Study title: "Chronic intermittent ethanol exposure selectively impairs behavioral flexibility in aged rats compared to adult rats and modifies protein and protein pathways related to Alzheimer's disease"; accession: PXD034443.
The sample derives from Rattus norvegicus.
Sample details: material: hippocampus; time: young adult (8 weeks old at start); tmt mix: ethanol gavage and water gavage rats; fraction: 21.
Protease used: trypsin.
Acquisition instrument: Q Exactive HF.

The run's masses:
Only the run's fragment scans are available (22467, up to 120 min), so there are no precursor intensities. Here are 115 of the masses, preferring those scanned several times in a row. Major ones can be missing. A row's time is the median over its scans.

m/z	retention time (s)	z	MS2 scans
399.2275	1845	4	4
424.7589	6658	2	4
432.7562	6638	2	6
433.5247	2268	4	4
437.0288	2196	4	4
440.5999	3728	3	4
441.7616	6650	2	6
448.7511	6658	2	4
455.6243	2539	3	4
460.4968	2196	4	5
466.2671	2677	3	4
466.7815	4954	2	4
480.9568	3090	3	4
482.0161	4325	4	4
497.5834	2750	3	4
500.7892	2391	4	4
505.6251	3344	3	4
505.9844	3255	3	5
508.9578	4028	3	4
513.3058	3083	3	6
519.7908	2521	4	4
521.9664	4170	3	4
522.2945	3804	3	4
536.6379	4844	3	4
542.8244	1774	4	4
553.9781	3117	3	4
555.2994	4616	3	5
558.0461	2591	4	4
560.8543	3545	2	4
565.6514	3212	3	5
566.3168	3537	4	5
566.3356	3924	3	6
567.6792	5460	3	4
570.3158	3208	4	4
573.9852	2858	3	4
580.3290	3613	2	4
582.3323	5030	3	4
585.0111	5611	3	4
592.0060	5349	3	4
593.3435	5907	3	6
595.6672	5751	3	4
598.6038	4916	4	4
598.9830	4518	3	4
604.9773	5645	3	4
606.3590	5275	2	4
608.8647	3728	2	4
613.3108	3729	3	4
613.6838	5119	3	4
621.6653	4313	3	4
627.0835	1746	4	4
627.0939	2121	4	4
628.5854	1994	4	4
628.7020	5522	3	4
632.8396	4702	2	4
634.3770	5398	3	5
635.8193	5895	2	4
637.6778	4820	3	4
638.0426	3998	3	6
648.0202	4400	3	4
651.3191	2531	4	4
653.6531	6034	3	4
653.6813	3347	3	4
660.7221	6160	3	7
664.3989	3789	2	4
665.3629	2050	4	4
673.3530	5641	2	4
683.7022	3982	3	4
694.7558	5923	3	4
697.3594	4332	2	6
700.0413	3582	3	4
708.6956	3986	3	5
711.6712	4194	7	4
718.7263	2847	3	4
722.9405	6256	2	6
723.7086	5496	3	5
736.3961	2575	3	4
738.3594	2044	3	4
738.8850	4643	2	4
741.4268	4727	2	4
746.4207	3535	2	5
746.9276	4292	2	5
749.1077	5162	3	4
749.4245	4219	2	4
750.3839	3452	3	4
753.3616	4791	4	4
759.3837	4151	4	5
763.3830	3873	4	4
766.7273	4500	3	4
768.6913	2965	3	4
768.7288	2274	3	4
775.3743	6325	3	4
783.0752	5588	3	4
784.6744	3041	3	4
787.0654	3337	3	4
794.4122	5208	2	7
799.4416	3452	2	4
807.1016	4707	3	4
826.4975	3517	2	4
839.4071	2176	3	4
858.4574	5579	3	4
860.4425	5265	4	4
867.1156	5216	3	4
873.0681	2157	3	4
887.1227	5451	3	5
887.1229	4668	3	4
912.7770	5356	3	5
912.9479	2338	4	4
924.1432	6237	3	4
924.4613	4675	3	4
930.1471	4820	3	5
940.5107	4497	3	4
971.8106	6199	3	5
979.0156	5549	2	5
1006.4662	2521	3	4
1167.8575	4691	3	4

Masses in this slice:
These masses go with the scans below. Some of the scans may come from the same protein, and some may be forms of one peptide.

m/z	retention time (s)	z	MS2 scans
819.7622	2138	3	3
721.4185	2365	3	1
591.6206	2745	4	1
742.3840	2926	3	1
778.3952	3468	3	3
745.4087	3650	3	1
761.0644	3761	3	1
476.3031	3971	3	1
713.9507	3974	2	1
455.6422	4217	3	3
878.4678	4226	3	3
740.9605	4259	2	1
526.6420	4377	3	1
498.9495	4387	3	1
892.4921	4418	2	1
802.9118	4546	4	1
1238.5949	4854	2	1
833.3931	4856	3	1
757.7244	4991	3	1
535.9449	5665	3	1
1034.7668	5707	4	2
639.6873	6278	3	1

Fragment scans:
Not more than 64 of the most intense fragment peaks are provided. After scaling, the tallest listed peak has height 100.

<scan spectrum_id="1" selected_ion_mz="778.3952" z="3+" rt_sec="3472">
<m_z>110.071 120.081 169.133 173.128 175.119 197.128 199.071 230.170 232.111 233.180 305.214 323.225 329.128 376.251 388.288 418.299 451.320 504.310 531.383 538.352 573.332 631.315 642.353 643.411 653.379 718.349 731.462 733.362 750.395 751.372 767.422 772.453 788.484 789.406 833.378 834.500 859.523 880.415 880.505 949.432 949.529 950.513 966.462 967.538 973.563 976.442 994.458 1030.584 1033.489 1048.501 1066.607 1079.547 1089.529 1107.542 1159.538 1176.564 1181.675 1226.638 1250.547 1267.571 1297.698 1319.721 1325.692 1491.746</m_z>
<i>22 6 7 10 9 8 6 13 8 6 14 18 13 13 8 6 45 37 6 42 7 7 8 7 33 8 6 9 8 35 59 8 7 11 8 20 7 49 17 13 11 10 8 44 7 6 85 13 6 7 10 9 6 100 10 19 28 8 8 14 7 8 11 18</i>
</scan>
Putative IDs:
#1 [+304.2071]-AQSC[+57.0215]ENLC[+57.0215]VSLNDSK[+304.2071] (high)
Assignments: 451.320 is y1, 538.352 is y2, 653.379 is y3, 767.422 is y4, 880.505 is y5, 967.538 is y6, 1066.607 is y7, 1226.638 is y8, 376.251 is b1, 504.310 is b2, 751.372 is b4, 880.415 is b5, 994.458 is b6, 1107.542 is b7, 1267.571 is b8, 750.395 is y4-NH3, 949.529 is y6-H2O, 950.513 is y6-NH3, 573.332 is b3-H2O, 733.362 is b4-H2O, 976.442 is b6-H2O, 1089.529 is b7-H2O, 1250.547 is b8-NH3, 966.462 is a6, 1079.547 is a7, 305.214 is whole tag

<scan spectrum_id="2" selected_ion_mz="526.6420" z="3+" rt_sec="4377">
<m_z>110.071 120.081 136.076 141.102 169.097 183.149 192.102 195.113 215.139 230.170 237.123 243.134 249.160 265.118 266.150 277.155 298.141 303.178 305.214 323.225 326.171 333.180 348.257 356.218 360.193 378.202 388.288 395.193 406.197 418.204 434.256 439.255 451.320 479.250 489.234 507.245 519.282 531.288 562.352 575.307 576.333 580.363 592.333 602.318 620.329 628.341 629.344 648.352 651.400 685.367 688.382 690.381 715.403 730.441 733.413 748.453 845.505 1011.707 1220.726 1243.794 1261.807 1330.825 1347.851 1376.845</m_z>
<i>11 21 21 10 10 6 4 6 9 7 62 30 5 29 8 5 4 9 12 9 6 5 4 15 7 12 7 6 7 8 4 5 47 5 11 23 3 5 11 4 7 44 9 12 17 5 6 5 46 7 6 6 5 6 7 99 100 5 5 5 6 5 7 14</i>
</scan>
Putative IDs:
#1 TYIELLPPAEK[+304.2071] (high)
Assignments: 451.320 is y1, 580.363 is y2, 651.400 is y3, 748.453 is y4, 845.505 is y5, 265.118 is b2, 378.202 is b3, 507.245 is b4, 620.329 is b5, 733.413 is b6, 562.352 is y2-H2O, 730.441 is y4-H2O, 360.193 is b3-H2O, 489.234 is b4-H2O, 602.318 is b5-H2O, 715.403 is b6-H2O, 237.123 is a2, 479.250 is a4, 592.333 is a5, 141.102 is PA-CO internal, 169.097 is PA internal, 195.113 is PP internal, 215.139 is IE-CO internal, 243.134 is IE internal, 249.160 is YI-CO internal, 266.150 is PPA internal, 277.155 is YI internal, 298.141 is PAE internal, 356.218 is IEL internal, 395.193 is PPAE internal, 406.197 is YIE internal, 519.282 is YIEL internal, 136.076 is imm. Y, 305.214 is whole tag

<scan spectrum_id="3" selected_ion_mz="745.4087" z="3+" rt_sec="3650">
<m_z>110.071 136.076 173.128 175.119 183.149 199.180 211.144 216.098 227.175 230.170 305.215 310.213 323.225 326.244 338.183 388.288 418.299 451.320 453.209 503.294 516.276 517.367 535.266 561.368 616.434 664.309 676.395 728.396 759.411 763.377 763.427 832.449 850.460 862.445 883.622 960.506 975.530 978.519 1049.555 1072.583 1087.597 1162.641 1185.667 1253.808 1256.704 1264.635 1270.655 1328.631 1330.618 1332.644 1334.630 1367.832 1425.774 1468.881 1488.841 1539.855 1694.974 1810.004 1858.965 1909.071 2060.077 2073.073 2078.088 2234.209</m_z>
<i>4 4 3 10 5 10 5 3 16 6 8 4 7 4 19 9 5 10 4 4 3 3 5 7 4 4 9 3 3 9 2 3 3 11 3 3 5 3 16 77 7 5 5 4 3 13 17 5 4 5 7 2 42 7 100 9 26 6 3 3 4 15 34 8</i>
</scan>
Putative IDs:
#1 K[+304.2071]QDSSQAIPLVVESC[+57.0215]IR (high)
Assignments: 175.119 is y1, 535.266 is y4, 664.309 is y5, 763.377 is y6, 862.445 is y7, 975.530 is y8, 1072.583 is y9, 1185.667 is y10, 1256.704 is y11, 561.368 is b2, 676.395 is b3, 763.427 is b4, 850.460 is b5, 978.519 is b6, 1049.555 is b7, 1162.641 is b8, 832.449 is b5-H2O, 960.506 is b6-H2O, 516.276 is b7-H2O++, 2234.209 is p, 310.213 is PLV internal, 305.215 is whole tag

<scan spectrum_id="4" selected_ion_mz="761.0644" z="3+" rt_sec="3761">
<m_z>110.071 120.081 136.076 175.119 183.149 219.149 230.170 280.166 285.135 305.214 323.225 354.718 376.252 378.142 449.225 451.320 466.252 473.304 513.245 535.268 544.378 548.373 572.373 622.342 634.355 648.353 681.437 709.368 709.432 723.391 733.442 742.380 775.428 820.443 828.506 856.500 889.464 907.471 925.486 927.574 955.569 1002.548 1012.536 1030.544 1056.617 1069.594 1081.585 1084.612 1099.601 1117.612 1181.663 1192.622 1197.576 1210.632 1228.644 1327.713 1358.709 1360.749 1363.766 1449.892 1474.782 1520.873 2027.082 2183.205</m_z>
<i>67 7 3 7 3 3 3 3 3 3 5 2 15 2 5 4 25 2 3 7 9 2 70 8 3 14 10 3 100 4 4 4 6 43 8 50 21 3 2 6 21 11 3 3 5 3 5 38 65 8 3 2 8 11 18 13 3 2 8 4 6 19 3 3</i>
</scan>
Putative IDs:
#1 [+304.2071]-APVHFVEPLS[+79.9663]PTGVPGHR (high)
Assignments: 175.119 is y1, 466.252 is y4, 622.342 is y6, 723.391 is y7, 820.443 is y8, 1197.576 is y11, 376.252 is b1, 473.304 is b2, 572.373 is b3, 709.432 is b4, 856.500 is b5, 955.569 is b6, 1084.612 is b7, 1181.663 is b8, 449.225 is y4-NH3, 889.464 is y9-H3PO4, 1002.548 is y10-H3PO4, 1099.601 is y11-H3PO4, 1228.644 is y12-H3PO4, 1327.713 is y13-H3PO4, 1474.782 is y14-H3PO4, 1363.766 is b10-H3PO4, 544.378 is a3, 681.437 is a4, 828.506 is a5, 927.574 is a6, 1056.617 is a7, 285.135 is HF internal, 378.142 is PLS[+79.9663] internal, 513.245 is HFVE internal, 709.368 is PVHFVE internal, 110.071 is imm. H, 120.081 is imm. F, 305.214 is whole tag

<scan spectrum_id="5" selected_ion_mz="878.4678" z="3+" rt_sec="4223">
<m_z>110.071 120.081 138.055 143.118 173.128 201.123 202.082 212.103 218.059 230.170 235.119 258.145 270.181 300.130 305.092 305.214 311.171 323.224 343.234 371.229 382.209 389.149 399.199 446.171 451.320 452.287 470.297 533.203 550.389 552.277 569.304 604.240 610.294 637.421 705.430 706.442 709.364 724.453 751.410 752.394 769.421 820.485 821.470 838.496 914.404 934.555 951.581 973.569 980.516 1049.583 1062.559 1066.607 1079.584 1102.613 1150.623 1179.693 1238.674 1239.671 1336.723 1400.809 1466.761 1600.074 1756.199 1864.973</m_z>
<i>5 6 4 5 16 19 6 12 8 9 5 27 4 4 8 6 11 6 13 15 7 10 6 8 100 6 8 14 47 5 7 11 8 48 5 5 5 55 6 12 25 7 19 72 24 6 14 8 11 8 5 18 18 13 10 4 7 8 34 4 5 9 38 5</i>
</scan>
Putative IDs:
#1 TVGIVGNQPNVASGC[+57.0215]LDINSSVK[+304.2071] (high)
Assignments: 451.320 is y1, 550.389 is y2, 637.421 is y3, 724.453 is y4, 838.496 is y5, 951.581 is y6, 1066.607 is y7, 1179.693 is y8, 1864.973 is y15, 201.123 is b2, 258.145 is b3, 371.229 is b4, 470.297 is b5, 769.421 is b8, 980.516 is b10, 1079.584 is b11, 1150.623 is b12, 706.442 is y4-H2O, 820.485 is y5-H2O, 821.470 is y5-NH3, 934.555 is y6-NH3, 1049.583 is y7-NH3, 1466.761 is y11-NH3, 452.287 is b5-H2O, 751.410 is b8-H2O, 752.394 is b8-NH3, 1062.559 is b11-NH3, 173.128 is a2, 343.234 is a4, 202.082 is NS internal, 212.103 is PN internal, 218.059 is GC[+57.0215] internal, 270.181 is VGI internal, 300.130 is GNQ internal, 305.092 is SGC[+57.0215] internal, 311.171 is PNV internal, 382.209 is PNVA internal, 389.149 is C[+57.0215]LD internal, 399.199 is VGNQ internal, 446.171 is GC[+57.0215]LD internal, 305.214 is whole tag

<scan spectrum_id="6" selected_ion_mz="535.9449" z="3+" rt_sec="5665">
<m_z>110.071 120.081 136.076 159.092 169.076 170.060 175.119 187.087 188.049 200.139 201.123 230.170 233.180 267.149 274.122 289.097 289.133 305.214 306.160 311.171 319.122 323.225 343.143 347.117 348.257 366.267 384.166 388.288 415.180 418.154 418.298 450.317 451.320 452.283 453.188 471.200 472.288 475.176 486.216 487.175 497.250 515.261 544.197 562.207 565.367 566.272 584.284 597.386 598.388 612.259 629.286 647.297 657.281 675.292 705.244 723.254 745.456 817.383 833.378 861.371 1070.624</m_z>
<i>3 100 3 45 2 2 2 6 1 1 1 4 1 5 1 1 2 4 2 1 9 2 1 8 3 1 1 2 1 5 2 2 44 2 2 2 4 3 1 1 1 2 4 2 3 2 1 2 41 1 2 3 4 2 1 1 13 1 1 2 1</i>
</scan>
Putative IDs:
#1 C[+57.0215]WAGSLWFFK[+304.2071] (high)
Assignments: 451.320 is y1, 598.388 is y2, 745.456 is y3, 347.117 is b2, 418.154 is b3, 475.176 is b4, 562.207 is b5, 675.292 is b6, 861.371 is b7, 544.197 is b5-H2O, 657.281 is b6-H2O, 319.122 is a2, 647.297 is a6, 833.378 is a7, 201.123 is SL internal, 120.081 is imm. F, 159.092 is imm. W, 305.214 is whole tag

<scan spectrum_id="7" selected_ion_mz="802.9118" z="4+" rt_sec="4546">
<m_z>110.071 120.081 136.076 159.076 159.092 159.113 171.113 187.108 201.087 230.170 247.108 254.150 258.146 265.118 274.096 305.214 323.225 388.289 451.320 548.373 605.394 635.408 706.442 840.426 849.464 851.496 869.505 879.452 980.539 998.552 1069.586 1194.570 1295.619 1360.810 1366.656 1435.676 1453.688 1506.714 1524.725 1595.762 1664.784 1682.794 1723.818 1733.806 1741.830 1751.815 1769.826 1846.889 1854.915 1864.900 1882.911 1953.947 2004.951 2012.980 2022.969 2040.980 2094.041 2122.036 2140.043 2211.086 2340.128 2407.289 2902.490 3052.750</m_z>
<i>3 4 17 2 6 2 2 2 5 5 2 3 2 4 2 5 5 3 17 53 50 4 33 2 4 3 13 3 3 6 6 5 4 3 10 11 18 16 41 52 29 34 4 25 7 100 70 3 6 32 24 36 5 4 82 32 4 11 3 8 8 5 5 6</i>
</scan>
Putative IDs:
#1 [+304.2071]-STDRDWETASAASSLASVAEYTGPK[+304.2071] (high)
Assignments: 451.320 is y1, 548.373 is y2, 605.394 is y3, 706.442 is y4, 869.505 is y5, 998.552 is y6, 1069.586 is y7, 879.452 is b5, 1194.570 is b7, 1295.619 is b8, 1366.656 is b9, 1453.688 is b10, 1524.725 is b11, 1595.762 is b12, 1682.794 is b13, 1769.826 is b14, 1882.911 is b15, 1953.947 is b16, 2040.980 is b17, 2140.043 is b18, 2211.086 is b19, 2340.128 is b20, 851.496 is y5-H2O, 980.539 is y6-H2O, 1435.676 is b10-H2O, 1506.714 is b11-H2O, 1664.784 is b13-H2O, 1751.815 is b14-H2O, 1864.900 is b15-H2O, 2022.969 is b17-H2O, 2122.036 is b18-H2O, 1741.830 is a14, 1854.915 is a15, 2012.980 is a17, 159.076 is AS internal, 159.113 is SV-CO internal, 171.113 is VA internal, 187.108 is SV internal, 201.087 is AE internal, 247.108 is YT-H2O internal, 258.146 is ASV internal, 265.118 is YT internal, 136.076 is imm. Y, 159.092 is imm. W, 305.214 is whole tag

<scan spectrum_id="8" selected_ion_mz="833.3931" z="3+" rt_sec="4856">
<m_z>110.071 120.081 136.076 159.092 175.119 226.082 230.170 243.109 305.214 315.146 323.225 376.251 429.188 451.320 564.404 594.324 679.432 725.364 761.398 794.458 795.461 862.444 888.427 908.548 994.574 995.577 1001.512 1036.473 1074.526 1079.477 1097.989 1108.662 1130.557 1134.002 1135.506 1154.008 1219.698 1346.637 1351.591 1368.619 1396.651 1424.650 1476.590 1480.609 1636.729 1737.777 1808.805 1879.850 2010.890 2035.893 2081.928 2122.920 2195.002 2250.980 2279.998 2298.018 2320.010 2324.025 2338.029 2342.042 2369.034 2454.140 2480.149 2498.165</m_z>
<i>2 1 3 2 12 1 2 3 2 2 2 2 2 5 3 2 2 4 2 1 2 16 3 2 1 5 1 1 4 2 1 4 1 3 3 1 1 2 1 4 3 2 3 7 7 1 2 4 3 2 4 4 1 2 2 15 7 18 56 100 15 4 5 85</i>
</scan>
Putative IDs:
#1 [+304.2071]-ASMMYLENGTPDTAAMALER, carrying a sodium ion in place of a proton (+21.982 Da) at an undetermined site (fairly high)
Assignments: 175.119 is y1, 761.398 is y7, 862.444 is y8, 1074.526 is y10, 1346.637 is y13, 2035.893 is y18, 2122.920 is y19, 376.251 is b1, 594.324 is b3, 725.364 is b4, 888.427 is b5, 1001.512 is b6, 1424.650 is b10, 1636.729 is b12, 1737.777 is b13, 1808.805 is b14, 1879.850 is b15, 2010.890 is b16, 2081.928 is b17, 2195.002 is b18, 1396.651 is a10, 2498.165 is p, 136.076 is imm. Y, 305.214 is whole tag

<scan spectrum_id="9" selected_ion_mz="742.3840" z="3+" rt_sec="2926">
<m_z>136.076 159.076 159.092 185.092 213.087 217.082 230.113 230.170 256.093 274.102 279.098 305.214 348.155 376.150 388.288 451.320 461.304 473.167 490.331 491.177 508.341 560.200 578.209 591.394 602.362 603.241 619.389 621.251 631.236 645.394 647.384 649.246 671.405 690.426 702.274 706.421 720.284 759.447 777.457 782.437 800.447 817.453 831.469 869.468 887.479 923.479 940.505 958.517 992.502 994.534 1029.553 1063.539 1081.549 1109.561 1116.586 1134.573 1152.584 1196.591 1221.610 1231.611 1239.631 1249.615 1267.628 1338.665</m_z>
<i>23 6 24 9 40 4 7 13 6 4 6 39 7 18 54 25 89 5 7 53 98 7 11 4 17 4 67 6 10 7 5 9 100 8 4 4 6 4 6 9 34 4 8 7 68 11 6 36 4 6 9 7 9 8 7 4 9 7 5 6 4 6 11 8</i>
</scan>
Putative IDs:
#1 WK[+304.2071]PDYDSAASEYGK[+304.2071] (high)
Assignments: 451.320 is y1, 508.341 is y2, 671.405 is y3, 800.447 is y4, 887.479 is y5, 958.517 is y6, 1029.553 is y7, 1116.586 is y8, 1231.611 is y9, 619.389 is b2, 831.469 is b4, 994.534 is b5, 1109.561 is b6, 1196.591 is b7, 1267.628 is b8, 1338.665 is b9, 490.331 is y2-H2O, 782.437 is y4-H2O, 869.468 is y5-H2O, 940.505 is y6-H2O, 602.362 is b2-NH3, 1249.615 is b8-H2O, 591.394 is a2, 1239.631 is a8, 159.076 is SA internal, 185.092 is PD-CO internal, 213.087 is PD internal, 217.082 is SE internal, 230.113 is SAA internal, 256.093 is DSA-H2O internal, 274.102 is DSA internal, 279.098 is DY internal, 376.150 is PDY internal, 491.177 is PDYD internal, 578.209 is PDYDS internal, 649.246 is PDYDSA internal, 136.076 is imm. Y, 159.092 is imm. W, 305.214 is whole tag

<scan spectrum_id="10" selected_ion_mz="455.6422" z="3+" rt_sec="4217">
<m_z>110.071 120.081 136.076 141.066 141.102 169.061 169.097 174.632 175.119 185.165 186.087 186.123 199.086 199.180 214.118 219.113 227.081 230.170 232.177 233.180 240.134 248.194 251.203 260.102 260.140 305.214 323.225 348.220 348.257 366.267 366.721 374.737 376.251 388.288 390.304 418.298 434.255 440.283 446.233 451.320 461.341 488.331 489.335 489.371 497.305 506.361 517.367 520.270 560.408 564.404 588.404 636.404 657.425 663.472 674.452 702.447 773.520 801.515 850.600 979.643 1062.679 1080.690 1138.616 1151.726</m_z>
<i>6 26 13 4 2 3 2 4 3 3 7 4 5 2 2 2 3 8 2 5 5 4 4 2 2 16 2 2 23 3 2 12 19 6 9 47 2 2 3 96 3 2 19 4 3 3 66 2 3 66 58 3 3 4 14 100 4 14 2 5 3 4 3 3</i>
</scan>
Putative IDs:
#1 [+304.2071]-LVANVLK[+304.2071] (high)
Assignments: 451.320 is y1, 564.404 is y2, 663.472 is y3, 418.298 is b1, 517.367 is b2, 588.404 is b3, 702.447 is b4, 801.515 is b5, 390.304 is a1, 489.371 is a2, 560.408 is a3, 674.452 is a4, 773.520 is a5, 186.087 is AN internal, 186.123 is NV-CO internal, 214.118 is NV internal, 305.214 is whole tag

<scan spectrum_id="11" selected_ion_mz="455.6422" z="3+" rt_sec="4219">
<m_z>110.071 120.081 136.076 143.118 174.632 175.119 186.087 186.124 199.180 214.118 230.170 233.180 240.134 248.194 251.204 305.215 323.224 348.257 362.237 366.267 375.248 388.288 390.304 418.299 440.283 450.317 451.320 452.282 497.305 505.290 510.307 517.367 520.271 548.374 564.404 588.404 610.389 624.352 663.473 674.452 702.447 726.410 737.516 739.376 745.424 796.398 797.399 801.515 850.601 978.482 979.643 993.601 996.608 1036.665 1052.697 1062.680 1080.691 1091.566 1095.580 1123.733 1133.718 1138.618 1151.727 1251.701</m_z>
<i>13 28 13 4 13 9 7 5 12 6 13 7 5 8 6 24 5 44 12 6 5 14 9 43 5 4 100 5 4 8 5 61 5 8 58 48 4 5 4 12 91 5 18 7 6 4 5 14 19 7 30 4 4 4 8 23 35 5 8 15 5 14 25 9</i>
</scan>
The same precursor as scan 10 and at about the same time. Recurring here: that scan's b1, b2, b3, b4, b5, y1, y2 and y3.
Putative IDs:
#1 [+304.2071]-LVANVLK[+304.2071] (high)
Assignments: 451.320 is y1, 564.404 is y2, 663.473 is y3, 418.299 is b1, 517.367 is b2, 588.404 is b3, 702.447 is b4, 801.515 is b5, 390.304 is a1, 674.452 is a4, 186.087 is AN internal, 186.124 is NV-CO internal, 214.118 is NV internal, 305.215 is whole tag

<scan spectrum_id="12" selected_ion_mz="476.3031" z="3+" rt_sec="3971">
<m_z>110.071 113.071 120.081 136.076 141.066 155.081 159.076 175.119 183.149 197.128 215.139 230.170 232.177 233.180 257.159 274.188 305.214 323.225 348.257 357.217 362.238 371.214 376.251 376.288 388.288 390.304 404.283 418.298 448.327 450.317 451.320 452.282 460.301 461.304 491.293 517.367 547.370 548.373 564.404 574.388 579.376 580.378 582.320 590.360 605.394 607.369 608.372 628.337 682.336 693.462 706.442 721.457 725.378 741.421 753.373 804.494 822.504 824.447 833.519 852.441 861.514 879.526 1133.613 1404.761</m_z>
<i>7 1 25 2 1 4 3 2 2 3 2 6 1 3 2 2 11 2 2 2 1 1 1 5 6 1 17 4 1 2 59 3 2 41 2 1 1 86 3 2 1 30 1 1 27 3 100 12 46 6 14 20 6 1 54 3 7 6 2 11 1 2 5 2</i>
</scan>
Putative IDs:
#1 [+304.2071]-VGFITGPK[+304.2071] (high)
Assignments: 451.320 is y1, 548.373 is y2, 605.394 is y3, 706.442 is y4, 404.283 is b1, 461.304 is b2, 608.372 is b3, 721.457 is b4, 822.504 is b5, 879.526 is b6, 590.360 is b3-H2O, 804.494 is b5-H2O, 861.514 is b6-H2O, 376.288 is a1, 580.378 is a3, 693.462 is a4, 141.066 is TG-H2O internal, 155.081 is GP internal, 159.076 is TG internal, 197.128 is IT-H2O internal, 215.139 is IT internal, 120.081 is imm. F, 305.214 is whole tag

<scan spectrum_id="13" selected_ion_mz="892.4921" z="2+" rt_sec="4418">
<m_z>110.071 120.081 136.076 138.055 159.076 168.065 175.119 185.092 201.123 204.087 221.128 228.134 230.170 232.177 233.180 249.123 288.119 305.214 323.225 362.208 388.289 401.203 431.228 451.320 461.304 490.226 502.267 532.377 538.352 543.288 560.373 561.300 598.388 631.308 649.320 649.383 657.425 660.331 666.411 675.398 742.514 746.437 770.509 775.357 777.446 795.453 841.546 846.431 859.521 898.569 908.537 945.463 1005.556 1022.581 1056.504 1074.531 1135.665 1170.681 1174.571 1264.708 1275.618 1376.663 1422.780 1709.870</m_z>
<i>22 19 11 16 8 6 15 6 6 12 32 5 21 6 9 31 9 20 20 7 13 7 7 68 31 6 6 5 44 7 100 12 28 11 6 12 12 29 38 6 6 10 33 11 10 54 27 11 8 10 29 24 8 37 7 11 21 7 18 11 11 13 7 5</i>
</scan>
Putative IDs:
#1 TFLSAELNLEQSK[+304.2071] (high)
Assignments: 451.320 is y1, 538.352 is y2, 666.411 is y3, 795.453 is y4, 908.537 is y5, 1022.581 is y6, 1135.665 is y7, 1264.708 is y8, 1422.780 is y10, 249.123 is b2, 362.208 is b3, 649.320 is b6, 649.383 is y3-NH3, 777.446 is y4-H2O, 1005.556 is y6-NH3, 431.228 is b4-H2O, 502.267 is b5-H2O, 631.308 is b6-H2O, 221.128 is a2, 159.076 is SA internal, 201.123 is LS internal, 228.134 is LN internal, 288.119 is SAE internal, 401.203 is LSAE internal, 120.081 is imm. F, 305.214 is whole tag

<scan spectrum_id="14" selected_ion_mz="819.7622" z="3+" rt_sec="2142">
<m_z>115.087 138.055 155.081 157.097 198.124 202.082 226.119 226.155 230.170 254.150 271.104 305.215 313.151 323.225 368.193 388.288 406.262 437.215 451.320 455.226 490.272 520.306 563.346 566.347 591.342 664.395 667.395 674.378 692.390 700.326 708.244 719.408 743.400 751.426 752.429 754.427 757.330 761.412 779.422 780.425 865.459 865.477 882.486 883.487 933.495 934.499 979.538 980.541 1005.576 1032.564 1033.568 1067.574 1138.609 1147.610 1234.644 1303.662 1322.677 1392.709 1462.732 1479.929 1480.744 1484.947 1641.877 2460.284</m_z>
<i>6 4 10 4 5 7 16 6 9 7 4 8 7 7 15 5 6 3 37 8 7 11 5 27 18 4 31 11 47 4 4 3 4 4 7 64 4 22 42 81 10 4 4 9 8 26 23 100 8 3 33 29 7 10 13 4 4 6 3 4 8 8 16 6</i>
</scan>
Putative IDs:
#1 [+304.2071]-TNATSPGVNSSASPQSTDK[+304.2071] (high)
Assignments: 451.320 is y1, 566.347 is y2, 667.395 is y3, 754.427 is y4, 882.486 is y5, 979.538 is y6, 490.272 is y6++, 406.262 is b1, 520.306 is b2, 591.342 is b3, 692.390 is b4, 779.422 is b5, 933.495 is b7, 1032.564 is b8, 865.459 is y5-NH3, 674.378 is b4-H2O, 761.412 is b5-H2O, 563.346 is a3, 664.395 is a4, 751.426 is a5, 155.081 is PG internal, 157.097 is GV internal, 198.124 is PQ-CO internal, 202.082 is NS internal, 226.119 is PQ internal, 254.150 is PGV internal, 313.151 is SPQ internal, 368.193 is PGVN internal, 455.226 is PGVNS internal, 305.215 is whole tag

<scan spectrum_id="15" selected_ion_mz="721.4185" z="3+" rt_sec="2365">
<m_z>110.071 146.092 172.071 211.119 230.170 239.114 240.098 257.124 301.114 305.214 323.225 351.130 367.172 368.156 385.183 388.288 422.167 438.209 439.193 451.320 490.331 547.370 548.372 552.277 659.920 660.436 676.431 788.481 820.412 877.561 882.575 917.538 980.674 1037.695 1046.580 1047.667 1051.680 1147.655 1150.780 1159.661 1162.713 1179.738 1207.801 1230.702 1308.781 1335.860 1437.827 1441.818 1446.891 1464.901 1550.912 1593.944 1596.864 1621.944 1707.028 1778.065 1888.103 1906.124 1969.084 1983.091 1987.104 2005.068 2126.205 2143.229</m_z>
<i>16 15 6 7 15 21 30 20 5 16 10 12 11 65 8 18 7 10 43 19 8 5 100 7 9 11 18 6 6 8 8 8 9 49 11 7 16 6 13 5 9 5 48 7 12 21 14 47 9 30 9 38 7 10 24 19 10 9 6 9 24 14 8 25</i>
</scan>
Putative IDs:
#1 QQQALEEQGLGK[+304.2071]PK[+304.2071] (high)
Assignments: 451.320 is y1, 548.372 is y2, 980.674 is y3, 1037.695 is y4, 1150.780 is y5, 1207.801 is y6, 1335.860 is y7, 1464.901 is y8, 1593.944 is y9, 1707.028 is y10, 1778.065 is y11, 1906.124 is y12, 257.124 is b2, 385.183 is b3, 659.920 is y7-NH3++, 1446.891 is y8-H2O, 1888.103 is y12-H2O, 239.114 is b2-H2O, 240.098 is b2-NH3, 367.172 is b3-H2O, 368.156 is b3-NH3, 438.209 is b4-H2O, 439.193 is b4-NH3, 552.277 is b5-NH3, 1596.864 is b12-H2O, 490.331 is GK[+304.2071] internal, 660.436 is GLGK[+304.2071] internal, 305.214 is whole tag

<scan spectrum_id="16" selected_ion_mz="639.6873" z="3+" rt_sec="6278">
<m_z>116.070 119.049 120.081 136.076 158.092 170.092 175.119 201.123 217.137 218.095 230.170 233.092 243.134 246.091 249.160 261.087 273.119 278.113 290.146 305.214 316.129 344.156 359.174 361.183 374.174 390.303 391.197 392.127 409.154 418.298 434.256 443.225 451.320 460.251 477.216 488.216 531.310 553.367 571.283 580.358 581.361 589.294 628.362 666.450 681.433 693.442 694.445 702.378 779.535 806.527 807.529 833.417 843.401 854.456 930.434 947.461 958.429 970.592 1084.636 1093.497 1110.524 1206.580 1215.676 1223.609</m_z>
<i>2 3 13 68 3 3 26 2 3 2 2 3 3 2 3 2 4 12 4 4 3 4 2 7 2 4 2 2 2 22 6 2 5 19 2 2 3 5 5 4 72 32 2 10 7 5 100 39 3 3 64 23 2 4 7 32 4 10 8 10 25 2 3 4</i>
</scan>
Putative IDs:
#1 [+304.2071]-LYIIYNMLEVADR (high)
Assignments: 175.119 is y1, 290.146 is y2, 361.183 is y3, 460.251 is y4, 589.294 is y5, 702.378 is y6, 833.417 is y7, 947.461 is y8, 1110.524 is y9, 1223.609 is y10, 418.298 is b1, 581.361 is b2, 694.445 is b3, 807.529 is b4, 970.592 is b5, 1084.636 is b6, 1215.676 is b7, 158.092 is y1-NH3, 273.119 is y2-NH3, 344.156 is y3-NH3, 443.225 is y4-NH3, 571.283 is y5-H2O, 930.434 is y8-NH3, 1093.497 is y9-NH3, 1206.580 is y10-NH3, 390.303 is a1, 553.367 is a2, 666.450 is a3, 779.535 is a4, 218.095 is NM-CO internal, 243.134 is LE internal, 246.091 is NM internal, 278.113 is YN internal, 359.174 is NML internal, 374.174 is MLE internal, 391.197 is IYN internal, 409.154 is YNM internal, 488.216 is NMLE internal, 136.076 is imm. Y, 305.214 is whole tag

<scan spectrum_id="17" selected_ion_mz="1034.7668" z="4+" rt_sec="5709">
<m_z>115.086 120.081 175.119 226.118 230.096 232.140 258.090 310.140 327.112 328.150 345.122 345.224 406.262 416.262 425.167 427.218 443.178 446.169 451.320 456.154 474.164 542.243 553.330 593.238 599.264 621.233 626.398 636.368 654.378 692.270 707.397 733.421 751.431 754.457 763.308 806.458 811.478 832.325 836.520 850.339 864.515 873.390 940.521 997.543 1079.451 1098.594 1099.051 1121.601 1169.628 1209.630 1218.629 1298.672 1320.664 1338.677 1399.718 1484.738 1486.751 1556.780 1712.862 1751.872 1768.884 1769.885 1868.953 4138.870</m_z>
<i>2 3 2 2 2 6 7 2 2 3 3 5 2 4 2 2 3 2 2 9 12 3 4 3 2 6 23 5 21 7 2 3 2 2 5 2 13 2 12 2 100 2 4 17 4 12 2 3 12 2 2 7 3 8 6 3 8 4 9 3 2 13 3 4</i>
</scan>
Putative IDs:
#1 [+304.2071]-TFTPIPC[+57.0215]SEFAASIDPTEVGPQSTEATGEGQPLALGR (high)
Assignments: 175.119 is y1, 232.140 is y2, 345.224 is y3, 416.262 is y4, 626.398 is y6, 754.457 is y7, 811.478 is y8, 940.521 is y9, 997.543 is y10, 1098.594 is y11, 1169.628 is y12, 1298.672 is y13, 1399.718 is y14, 1486.751 is y15, 1768.884 is y18, 406.262 is b1, 553.330 is b2, 654.378 is b3, 751.431 is b4, 864.515 is b5, 1121.601 is b7, 1484.738 is b10, 636.368 is b3-H2O, 733.421 is b4-H2O, 836.520 is a5, 226.118 is PQ internal, 230.096 is PC[+57.0215]-CO internal, 258.090 is PC[+57.0215] internal, 310.140 is PTE-H2O internal, 327.112 is PC[+57.0215]S-H2O internal, 328.150 is PTE internal, 345.122 is PC[+57.0215]S internal, 427.218 is IDPT internal, 443.178 is DPTE internal, 474.164 is PC[+57.0215]SE internal, 621.233 is PC[+57.0215]SEF internal, 692.270 is PC[+57.0215]SEFA internal, 120.081 is imm. F

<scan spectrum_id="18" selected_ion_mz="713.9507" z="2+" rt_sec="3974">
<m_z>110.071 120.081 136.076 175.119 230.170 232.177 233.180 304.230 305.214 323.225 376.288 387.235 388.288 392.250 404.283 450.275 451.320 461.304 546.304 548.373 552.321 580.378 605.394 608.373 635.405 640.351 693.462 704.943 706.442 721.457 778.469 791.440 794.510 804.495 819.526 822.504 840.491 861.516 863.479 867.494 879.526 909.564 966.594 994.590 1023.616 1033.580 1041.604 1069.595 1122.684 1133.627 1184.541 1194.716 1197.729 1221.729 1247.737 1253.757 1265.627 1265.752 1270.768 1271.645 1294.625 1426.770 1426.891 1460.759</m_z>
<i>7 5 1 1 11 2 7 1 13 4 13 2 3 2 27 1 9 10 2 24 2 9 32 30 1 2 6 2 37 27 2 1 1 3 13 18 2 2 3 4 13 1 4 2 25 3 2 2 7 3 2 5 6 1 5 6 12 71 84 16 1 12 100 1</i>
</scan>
The same neutral mass as scan 12, at another charge and at about the same time. Recurring here: that scan's b3, b4, b5, b6, y1, y2, y3 and y4.
Putative IDs:
#1 [+304.2071]-VGFITGPK[+304.2071] (high)
Assignments: 451.320 is y1, 548.373 is y2, 605.394 is y3, 706.442 is y4, 819.526 is y5, 966.594 is y6, 1023.616 is y7, 404.283 is b1, 461.304 is b2, 608.373 is b3, 721.457 is b4, 822.504 is b5, 879.526 is b6, 804.495 is b5-H2O, 861.516 is b6-H2O, 376.288 is a1, 580.378 is a3, 693.462 is a4, 794.510 is a5, 704.943 is p-H2O++, 1426.891 is p, 120.081 is imm. F, 305.214 is whole tag

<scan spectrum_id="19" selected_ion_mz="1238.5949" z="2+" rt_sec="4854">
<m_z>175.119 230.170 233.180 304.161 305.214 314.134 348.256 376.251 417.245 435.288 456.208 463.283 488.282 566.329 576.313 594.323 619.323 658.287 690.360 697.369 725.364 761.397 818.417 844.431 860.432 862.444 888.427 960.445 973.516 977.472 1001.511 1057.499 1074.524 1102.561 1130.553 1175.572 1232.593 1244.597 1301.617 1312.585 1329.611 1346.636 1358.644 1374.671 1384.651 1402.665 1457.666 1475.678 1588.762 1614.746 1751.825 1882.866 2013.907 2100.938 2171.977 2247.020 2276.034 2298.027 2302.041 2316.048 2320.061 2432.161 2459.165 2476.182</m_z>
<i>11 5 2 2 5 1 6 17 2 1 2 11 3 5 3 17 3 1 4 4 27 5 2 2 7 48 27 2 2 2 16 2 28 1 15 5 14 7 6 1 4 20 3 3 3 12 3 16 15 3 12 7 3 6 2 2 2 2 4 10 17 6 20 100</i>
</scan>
Compared with scan 8, this peptide measures about 21.98 Da lighter. Recurring here: that scan's b4, b5, b6, y1, y7, y8, y10 and y13. Shifted by that mass: scan 8's b10 to 1402.665, b12 to 1614.746, y18 to 2013.907, y19 to 2100.938.
Putative IDs:
#1 [+304.2071]-ASMMYLENGTPDTAAMALER (high)
Assignments: 175.119 is y1, 304.161 is y2, 417.245 is y3, 488.282 is y4, 619.323 is y5, 690.360 is y6, 761.397 is y7, 862.444 is y8, 977.472 is y9, 1074.524 is y10, 1175.572 is y11, 1232.593 is y12, 1346.636 is y13, 1475.678 is y14, 1588.762 is y15, 1751.825 is y16, 1882.866 is y17, 2013.907 is y18, 2100.938 is y19, 376.251 is b1, 463.283 is b2, 594.323 is b3, 725.364 is b4, 888.427 is b5, 1001.511 is b6, 1130.553 is b7, 1244.597 is b8, 1301.617 is b9, 1402.665 is b10, 1614.746 is b12, 844.431 is y8-H2O, 960.445 is y9-NH3, 1057.499 is y10-NH3, 1329.611 is y13-NH3, 1457.666 is y14-H2O, 576.313 is b3-H2O, 1384.651 is b10-H2O, 348.256 is a1, 435.288 is a2, 566.329 is a3, 697.369 is a4, 860.432 is a5, 973.516 is a6, 1102.561 is a7, 1374.671 is a10, 2476.182 is p, 314.134 is TPD internal, 456.208 is PDTAA internal, 305.214 is whole tag

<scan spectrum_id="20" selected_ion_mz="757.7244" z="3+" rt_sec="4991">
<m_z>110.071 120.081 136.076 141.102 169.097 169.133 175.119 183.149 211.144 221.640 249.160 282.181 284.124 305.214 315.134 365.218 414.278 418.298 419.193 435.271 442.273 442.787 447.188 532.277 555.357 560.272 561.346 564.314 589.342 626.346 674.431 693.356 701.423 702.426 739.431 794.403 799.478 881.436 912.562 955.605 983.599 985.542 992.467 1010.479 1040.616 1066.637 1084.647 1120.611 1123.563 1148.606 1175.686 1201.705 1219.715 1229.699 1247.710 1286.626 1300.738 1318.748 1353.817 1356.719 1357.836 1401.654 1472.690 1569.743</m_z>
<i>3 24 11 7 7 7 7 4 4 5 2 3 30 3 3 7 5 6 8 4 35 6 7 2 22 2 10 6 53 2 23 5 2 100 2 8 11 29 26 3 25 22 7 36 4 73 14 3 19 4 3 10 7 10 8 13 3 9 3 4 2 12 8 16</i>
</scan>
Putative IDs:
#1 [+304.2071]-HFIPADYLESTEEFIR (high)
Assignments: 175.119 is y1, 435.271 is y3, 564.314 is y4, 693.356 is y5, 794.403 is y6, 881.436 is y7, 1010.479 is y8, 1123.563 is y9, 1286.626 is y10, 1401.654 is y11, 1472.690 is y12, 1569.743 is y13, 442.273 is b1, 221.640 is b1++, 589.342 is b2, 702.426 is b3, 799.478 is b4, 985.542 is b6, 1148.606 is b7, 414.278 is a1, 561.346 is a2, 674.431 is a3, 1120.611 is a7, 141.102 is PA-CO internal, 169.097 is PA internal, 183.149 is IP-CO internal, 211.144 is IP internal, 282.181 is IPA internal, 284.124 is PAD internal, 447.188 is PADY internal, 560.272 is PADYL internal, 110.071 is imm. H, 120.081 is imm. F, 136.076 is imm. Y, 305.214 is whole tag

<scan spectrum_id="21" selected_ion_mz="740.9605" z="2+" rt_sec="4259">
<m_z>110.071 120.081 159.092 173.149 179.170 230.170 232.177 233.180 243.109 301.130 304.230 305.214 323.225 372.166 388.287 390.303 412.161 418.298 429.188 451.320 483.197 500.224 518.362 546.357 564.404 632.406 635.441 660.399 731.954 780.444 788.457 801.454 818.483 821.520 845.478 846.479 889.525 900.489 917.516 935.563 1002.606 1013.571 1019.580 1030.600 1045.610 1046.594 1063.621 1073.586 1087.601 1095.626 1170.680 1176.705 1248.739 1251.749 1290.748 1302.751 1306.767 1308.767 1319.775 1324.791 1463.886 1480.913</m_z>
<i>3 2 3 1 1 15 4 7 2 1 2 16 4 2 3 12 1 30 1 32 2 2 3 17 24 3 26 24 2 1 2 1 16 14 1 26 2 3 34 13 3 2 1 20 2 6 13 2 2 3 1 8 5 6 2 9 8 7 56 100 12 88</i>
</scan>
Putative IDs:
#1 [+304.2071]-LQNWALK[+304.2071] (high)
Assignments: 451.320 is y1, 564.404 is y2, 635.441 is y3, 821.520 is y4, 935.563 is y5, 1063.621 is y6, 418.298 is b1, 546.357 is b2, 660.399 is b3, 846.479 is b4, 917.516 is b5, 1030.600 is b6, 1046.594 is y6-NH3, 900.489 is b5-NH3, 1013.571 is b6-NH3, 390.303 is a1, 518.362 is a2, 632.406 is a3, 818.483 is a4, 889.525 is a5, 1002.606 is a6, 731.954 is p-H2O++, 1480.913 is p, 243.109 is QN internal, 301.130 is NW internal, 372.166 is NWA internal, 429.188 is QNW internal, 500.224 is QNWA internal, 159.092 is imm. W, 305.214 is whole tag

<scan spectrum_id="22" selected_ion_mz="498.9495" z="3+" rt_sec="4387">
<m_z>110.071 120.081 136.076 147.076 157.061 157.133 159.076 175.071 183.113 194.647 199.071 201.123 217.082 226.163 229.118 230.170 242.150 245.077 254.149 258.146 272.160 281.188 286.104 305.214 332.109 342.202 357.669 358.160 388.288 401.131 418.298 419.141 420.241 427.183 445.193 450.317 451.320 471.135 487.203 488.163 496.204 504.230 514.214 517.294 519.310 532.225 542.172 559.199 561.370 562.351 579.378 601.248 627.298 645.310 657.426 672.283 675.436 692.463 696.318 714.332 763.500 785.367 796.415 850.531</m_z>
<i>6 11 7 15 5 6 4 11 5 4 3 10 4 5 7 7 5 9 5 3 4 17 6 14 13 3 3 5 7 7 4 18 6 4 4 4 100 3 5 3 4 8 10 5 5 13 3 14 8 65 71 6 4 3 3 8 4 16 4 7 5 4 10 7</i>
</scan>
Putative IDs:
#1 SSEDLLSALQK[+304.2071] (high)
Assignments: 451.320 is y1, 226.163 is y1++, 579.378 is y2, 692.463 is y3, 763.500 is y4, 850.531 is y5, 175.071 is b2, 419.141 is b4, 532.225 is b5, 645.310 is b6, 561.370 is y2-H2O, 562.351 is y2-NH3, 675.436 is y3-NH3, 157.061 is b2-H2O, 286.104 is b3-H2O, 401.131 is b4-H2O, 514.214 is b5-H2O, 627.298 is b6-H2O, 714.332 is b7-H2O, 785.367 is b8-H2O, 147.076 is a2, 504.230 is a5, 159.076 is SA internal, 183.113 is LS-H2O internal, 199.071 is SE-H2O internal, 201.123 is LS internal, 217.082 is SE internal, 229.118 is DL internal, 242.150 is LQ internal, 245.077 is ED internal, 254.149 is LSA-H2O internal, 272.160 is LSA internal, 332.109 is SED internal, 342.202 is DLL internal, 358.160 is EDL internal, 445.193 is SEDL internal, 305.214 is whole tag

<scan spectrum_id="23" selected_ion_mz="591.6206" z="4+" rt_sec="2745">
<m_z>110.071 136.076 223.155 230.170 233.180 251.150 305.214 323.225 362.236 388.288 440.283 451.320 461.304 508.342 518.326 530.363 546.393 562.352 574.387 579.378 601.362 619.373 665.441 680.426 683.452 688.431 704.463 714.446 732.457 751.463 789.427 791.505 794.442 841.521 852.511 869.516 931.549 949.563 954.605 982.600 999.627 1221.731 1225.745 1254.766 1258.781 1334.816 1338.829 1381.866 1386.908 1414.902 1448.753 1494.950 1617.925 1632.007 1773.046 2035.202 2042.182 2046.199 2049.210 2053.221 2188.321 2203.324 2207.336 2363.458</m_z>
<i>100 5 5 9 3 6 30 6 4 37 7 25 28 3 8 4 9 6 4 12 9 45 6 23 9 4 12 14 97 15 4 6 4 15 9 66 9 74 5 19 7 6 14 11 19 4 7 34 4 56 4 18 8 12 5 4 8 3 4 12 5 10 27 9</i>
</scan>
Putative IDs:
#1 [+304.2071]-GVGTLHLK[+304.2071]PTATQK[+304.2071] (high)
Assignments: 451.320 is y1, 579.378 is y2, 680.426 is y3, 751.463 is y4, 852.511 is y5, 949.563 is y6, 1381.866 is y7, 1494.950 is y8, 1632.007 is y9, 362.236 is b1, 461.304 is b2, 518.326 is b3, 619.373 is b4, 732.457 is b5, 869.516 is b6, 982.600 is b7, 1414.902 is b8, 562.352 is y2-NH3, 931.549 is y6-H2O, 601.362 is b4-H2O, 714.446 is b5-H2O, 704.463 is a5, 841.521 is a6, 954.605 is a7, 1386.908 is a8, 2363.458 is p, 223.155 is LH-CO internal, 251.150 is LH internal, 530.363 is K[+304.2071]P internal, 546.393 is LK[+304.2071] internal, 683.452 is HLK[+304.2071] internal, 110.071 is imm. H, 305.214 is whole tag

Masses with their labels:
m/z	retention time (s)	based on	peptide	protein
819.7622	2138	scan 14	[+304.2071]-TNATSPGVNSSASPQSTDK[+304.2071]	Srgap2
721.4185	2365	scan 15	QQQALEEQGLGK[+304.2071]PK[+304.2071]	Camsap1
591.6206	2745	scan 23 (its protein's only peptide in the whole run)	[+304.2071]-GVGTLHLK[+304.2071]PTATQK[+304.2071]	Nup50 (rests on one peptide)
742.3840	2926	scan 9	WK[+304.2071]PDYDSAASEYGK[+304.2071]	Napg
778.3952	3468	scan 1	[+304.2071]-AQSC[+57.0215]ENLC[+57.0215]VSLNDSK[+304.2071]	Sorbs1
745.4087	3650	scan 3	K[+304.2071]QDSSQAIPLVVESC[+57.0215]IR	Srgap2
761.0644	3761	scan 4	[+304.2071]-APVHFVEPLS[+79.9663]PTGVPGHR	Camsap1
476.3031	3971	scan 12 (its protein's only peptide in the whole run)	[+304.2071]-VGFITGPK[+304.2071]	Aadat (rests on one peptide)
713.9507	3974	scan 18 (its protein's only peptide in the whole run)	[+304.2071]-VGFITGPK[+304.2071]	Aadat (rests on one peptide)
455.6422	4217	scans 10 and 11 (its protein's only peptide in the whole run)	[+304.2071]-LVANVLK[+304.2071]	Clcn6 (rests on one peptide)
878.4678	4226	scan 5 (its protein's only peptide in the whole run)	TVGIVGNQPNVASGC[+57.0215]LDINSSVK[+304.2071]	Pccb (rests on one peptide)
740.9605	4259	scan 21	[+304.2071]-LQNWALK[+304.2071]	Gamt
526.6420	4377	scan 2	TYIELLPPAEK[+304.2071]	Sorbs1
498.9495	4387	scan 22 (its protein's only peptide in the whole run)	SSEDLLSALQK[+304.2071]	Myo6 (rests on one peptide)
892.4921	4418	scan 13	TFLSAELNLEQSK[+304.2071]	Srgap2
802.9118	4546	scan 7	[+304.2071]-STDRDWETASAASSLASVAEYTGPK[+304.2071]	Camsap1
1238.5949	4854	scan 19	[+304.2071]-ASMMYLENGTPDTAAMALER	Napg
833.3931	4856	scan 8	[+304.2071]-ASMMYLENGTPDTAAMALER with a sodium ion in place of a proton (+21.982 Da); the site is not settled	Napg
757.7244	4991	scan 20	[+304.2071]-HFIPADYLESTEEFIR	Sorbs1
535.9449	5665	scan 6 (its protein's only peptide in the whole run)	C[+57.0215]WAGSLWFFK[+304.2071]	Wdr77 (rests on one peptide)
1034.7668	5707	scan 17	[+304.2071]-TFTPIPC[+57.0215]SEFAASIDPTEVGPQSTEATGEGQPLALGR	Camsap1
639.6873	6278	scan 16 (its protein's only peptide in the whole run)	[+304.2071]-LYIIYNMLEVADR	Tapt1 (rests on one peptide)

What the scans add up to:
- Scans 1, 2 and 20: 3 peptides of Sorbin and SH3 domain containing 1 (Sorbs1, A0ABK0LDC1). These scans cover residues 614-628, 1034-1049 and 1163-1173 of its 1623 residues.
- Scans 3, 13 and 14: 3 peptides of SLIT-ROBO Rho GTPase-activating protein 2 (Srgap2, D4A208). These scans cover residues 294-306, 497-513 and 1049-1067 of its 1071 residues.
- Scans 4, 7, 15 and 17: 4 peptides of Calmodulin-regulated spectrin-associated protein 1 (Camsap1, D3Z8E6). These scans cover residues 670-706, 1081-1098, 1351-1364 and 1443-1467 of its 1604 residues.
- Scans 8, 9 and 19: 2 peptides of Gamma-soluble NSF attachment protein (Napg, A6IXL2). These scans cover residues 27-40 and 101-120 of its 312 residues.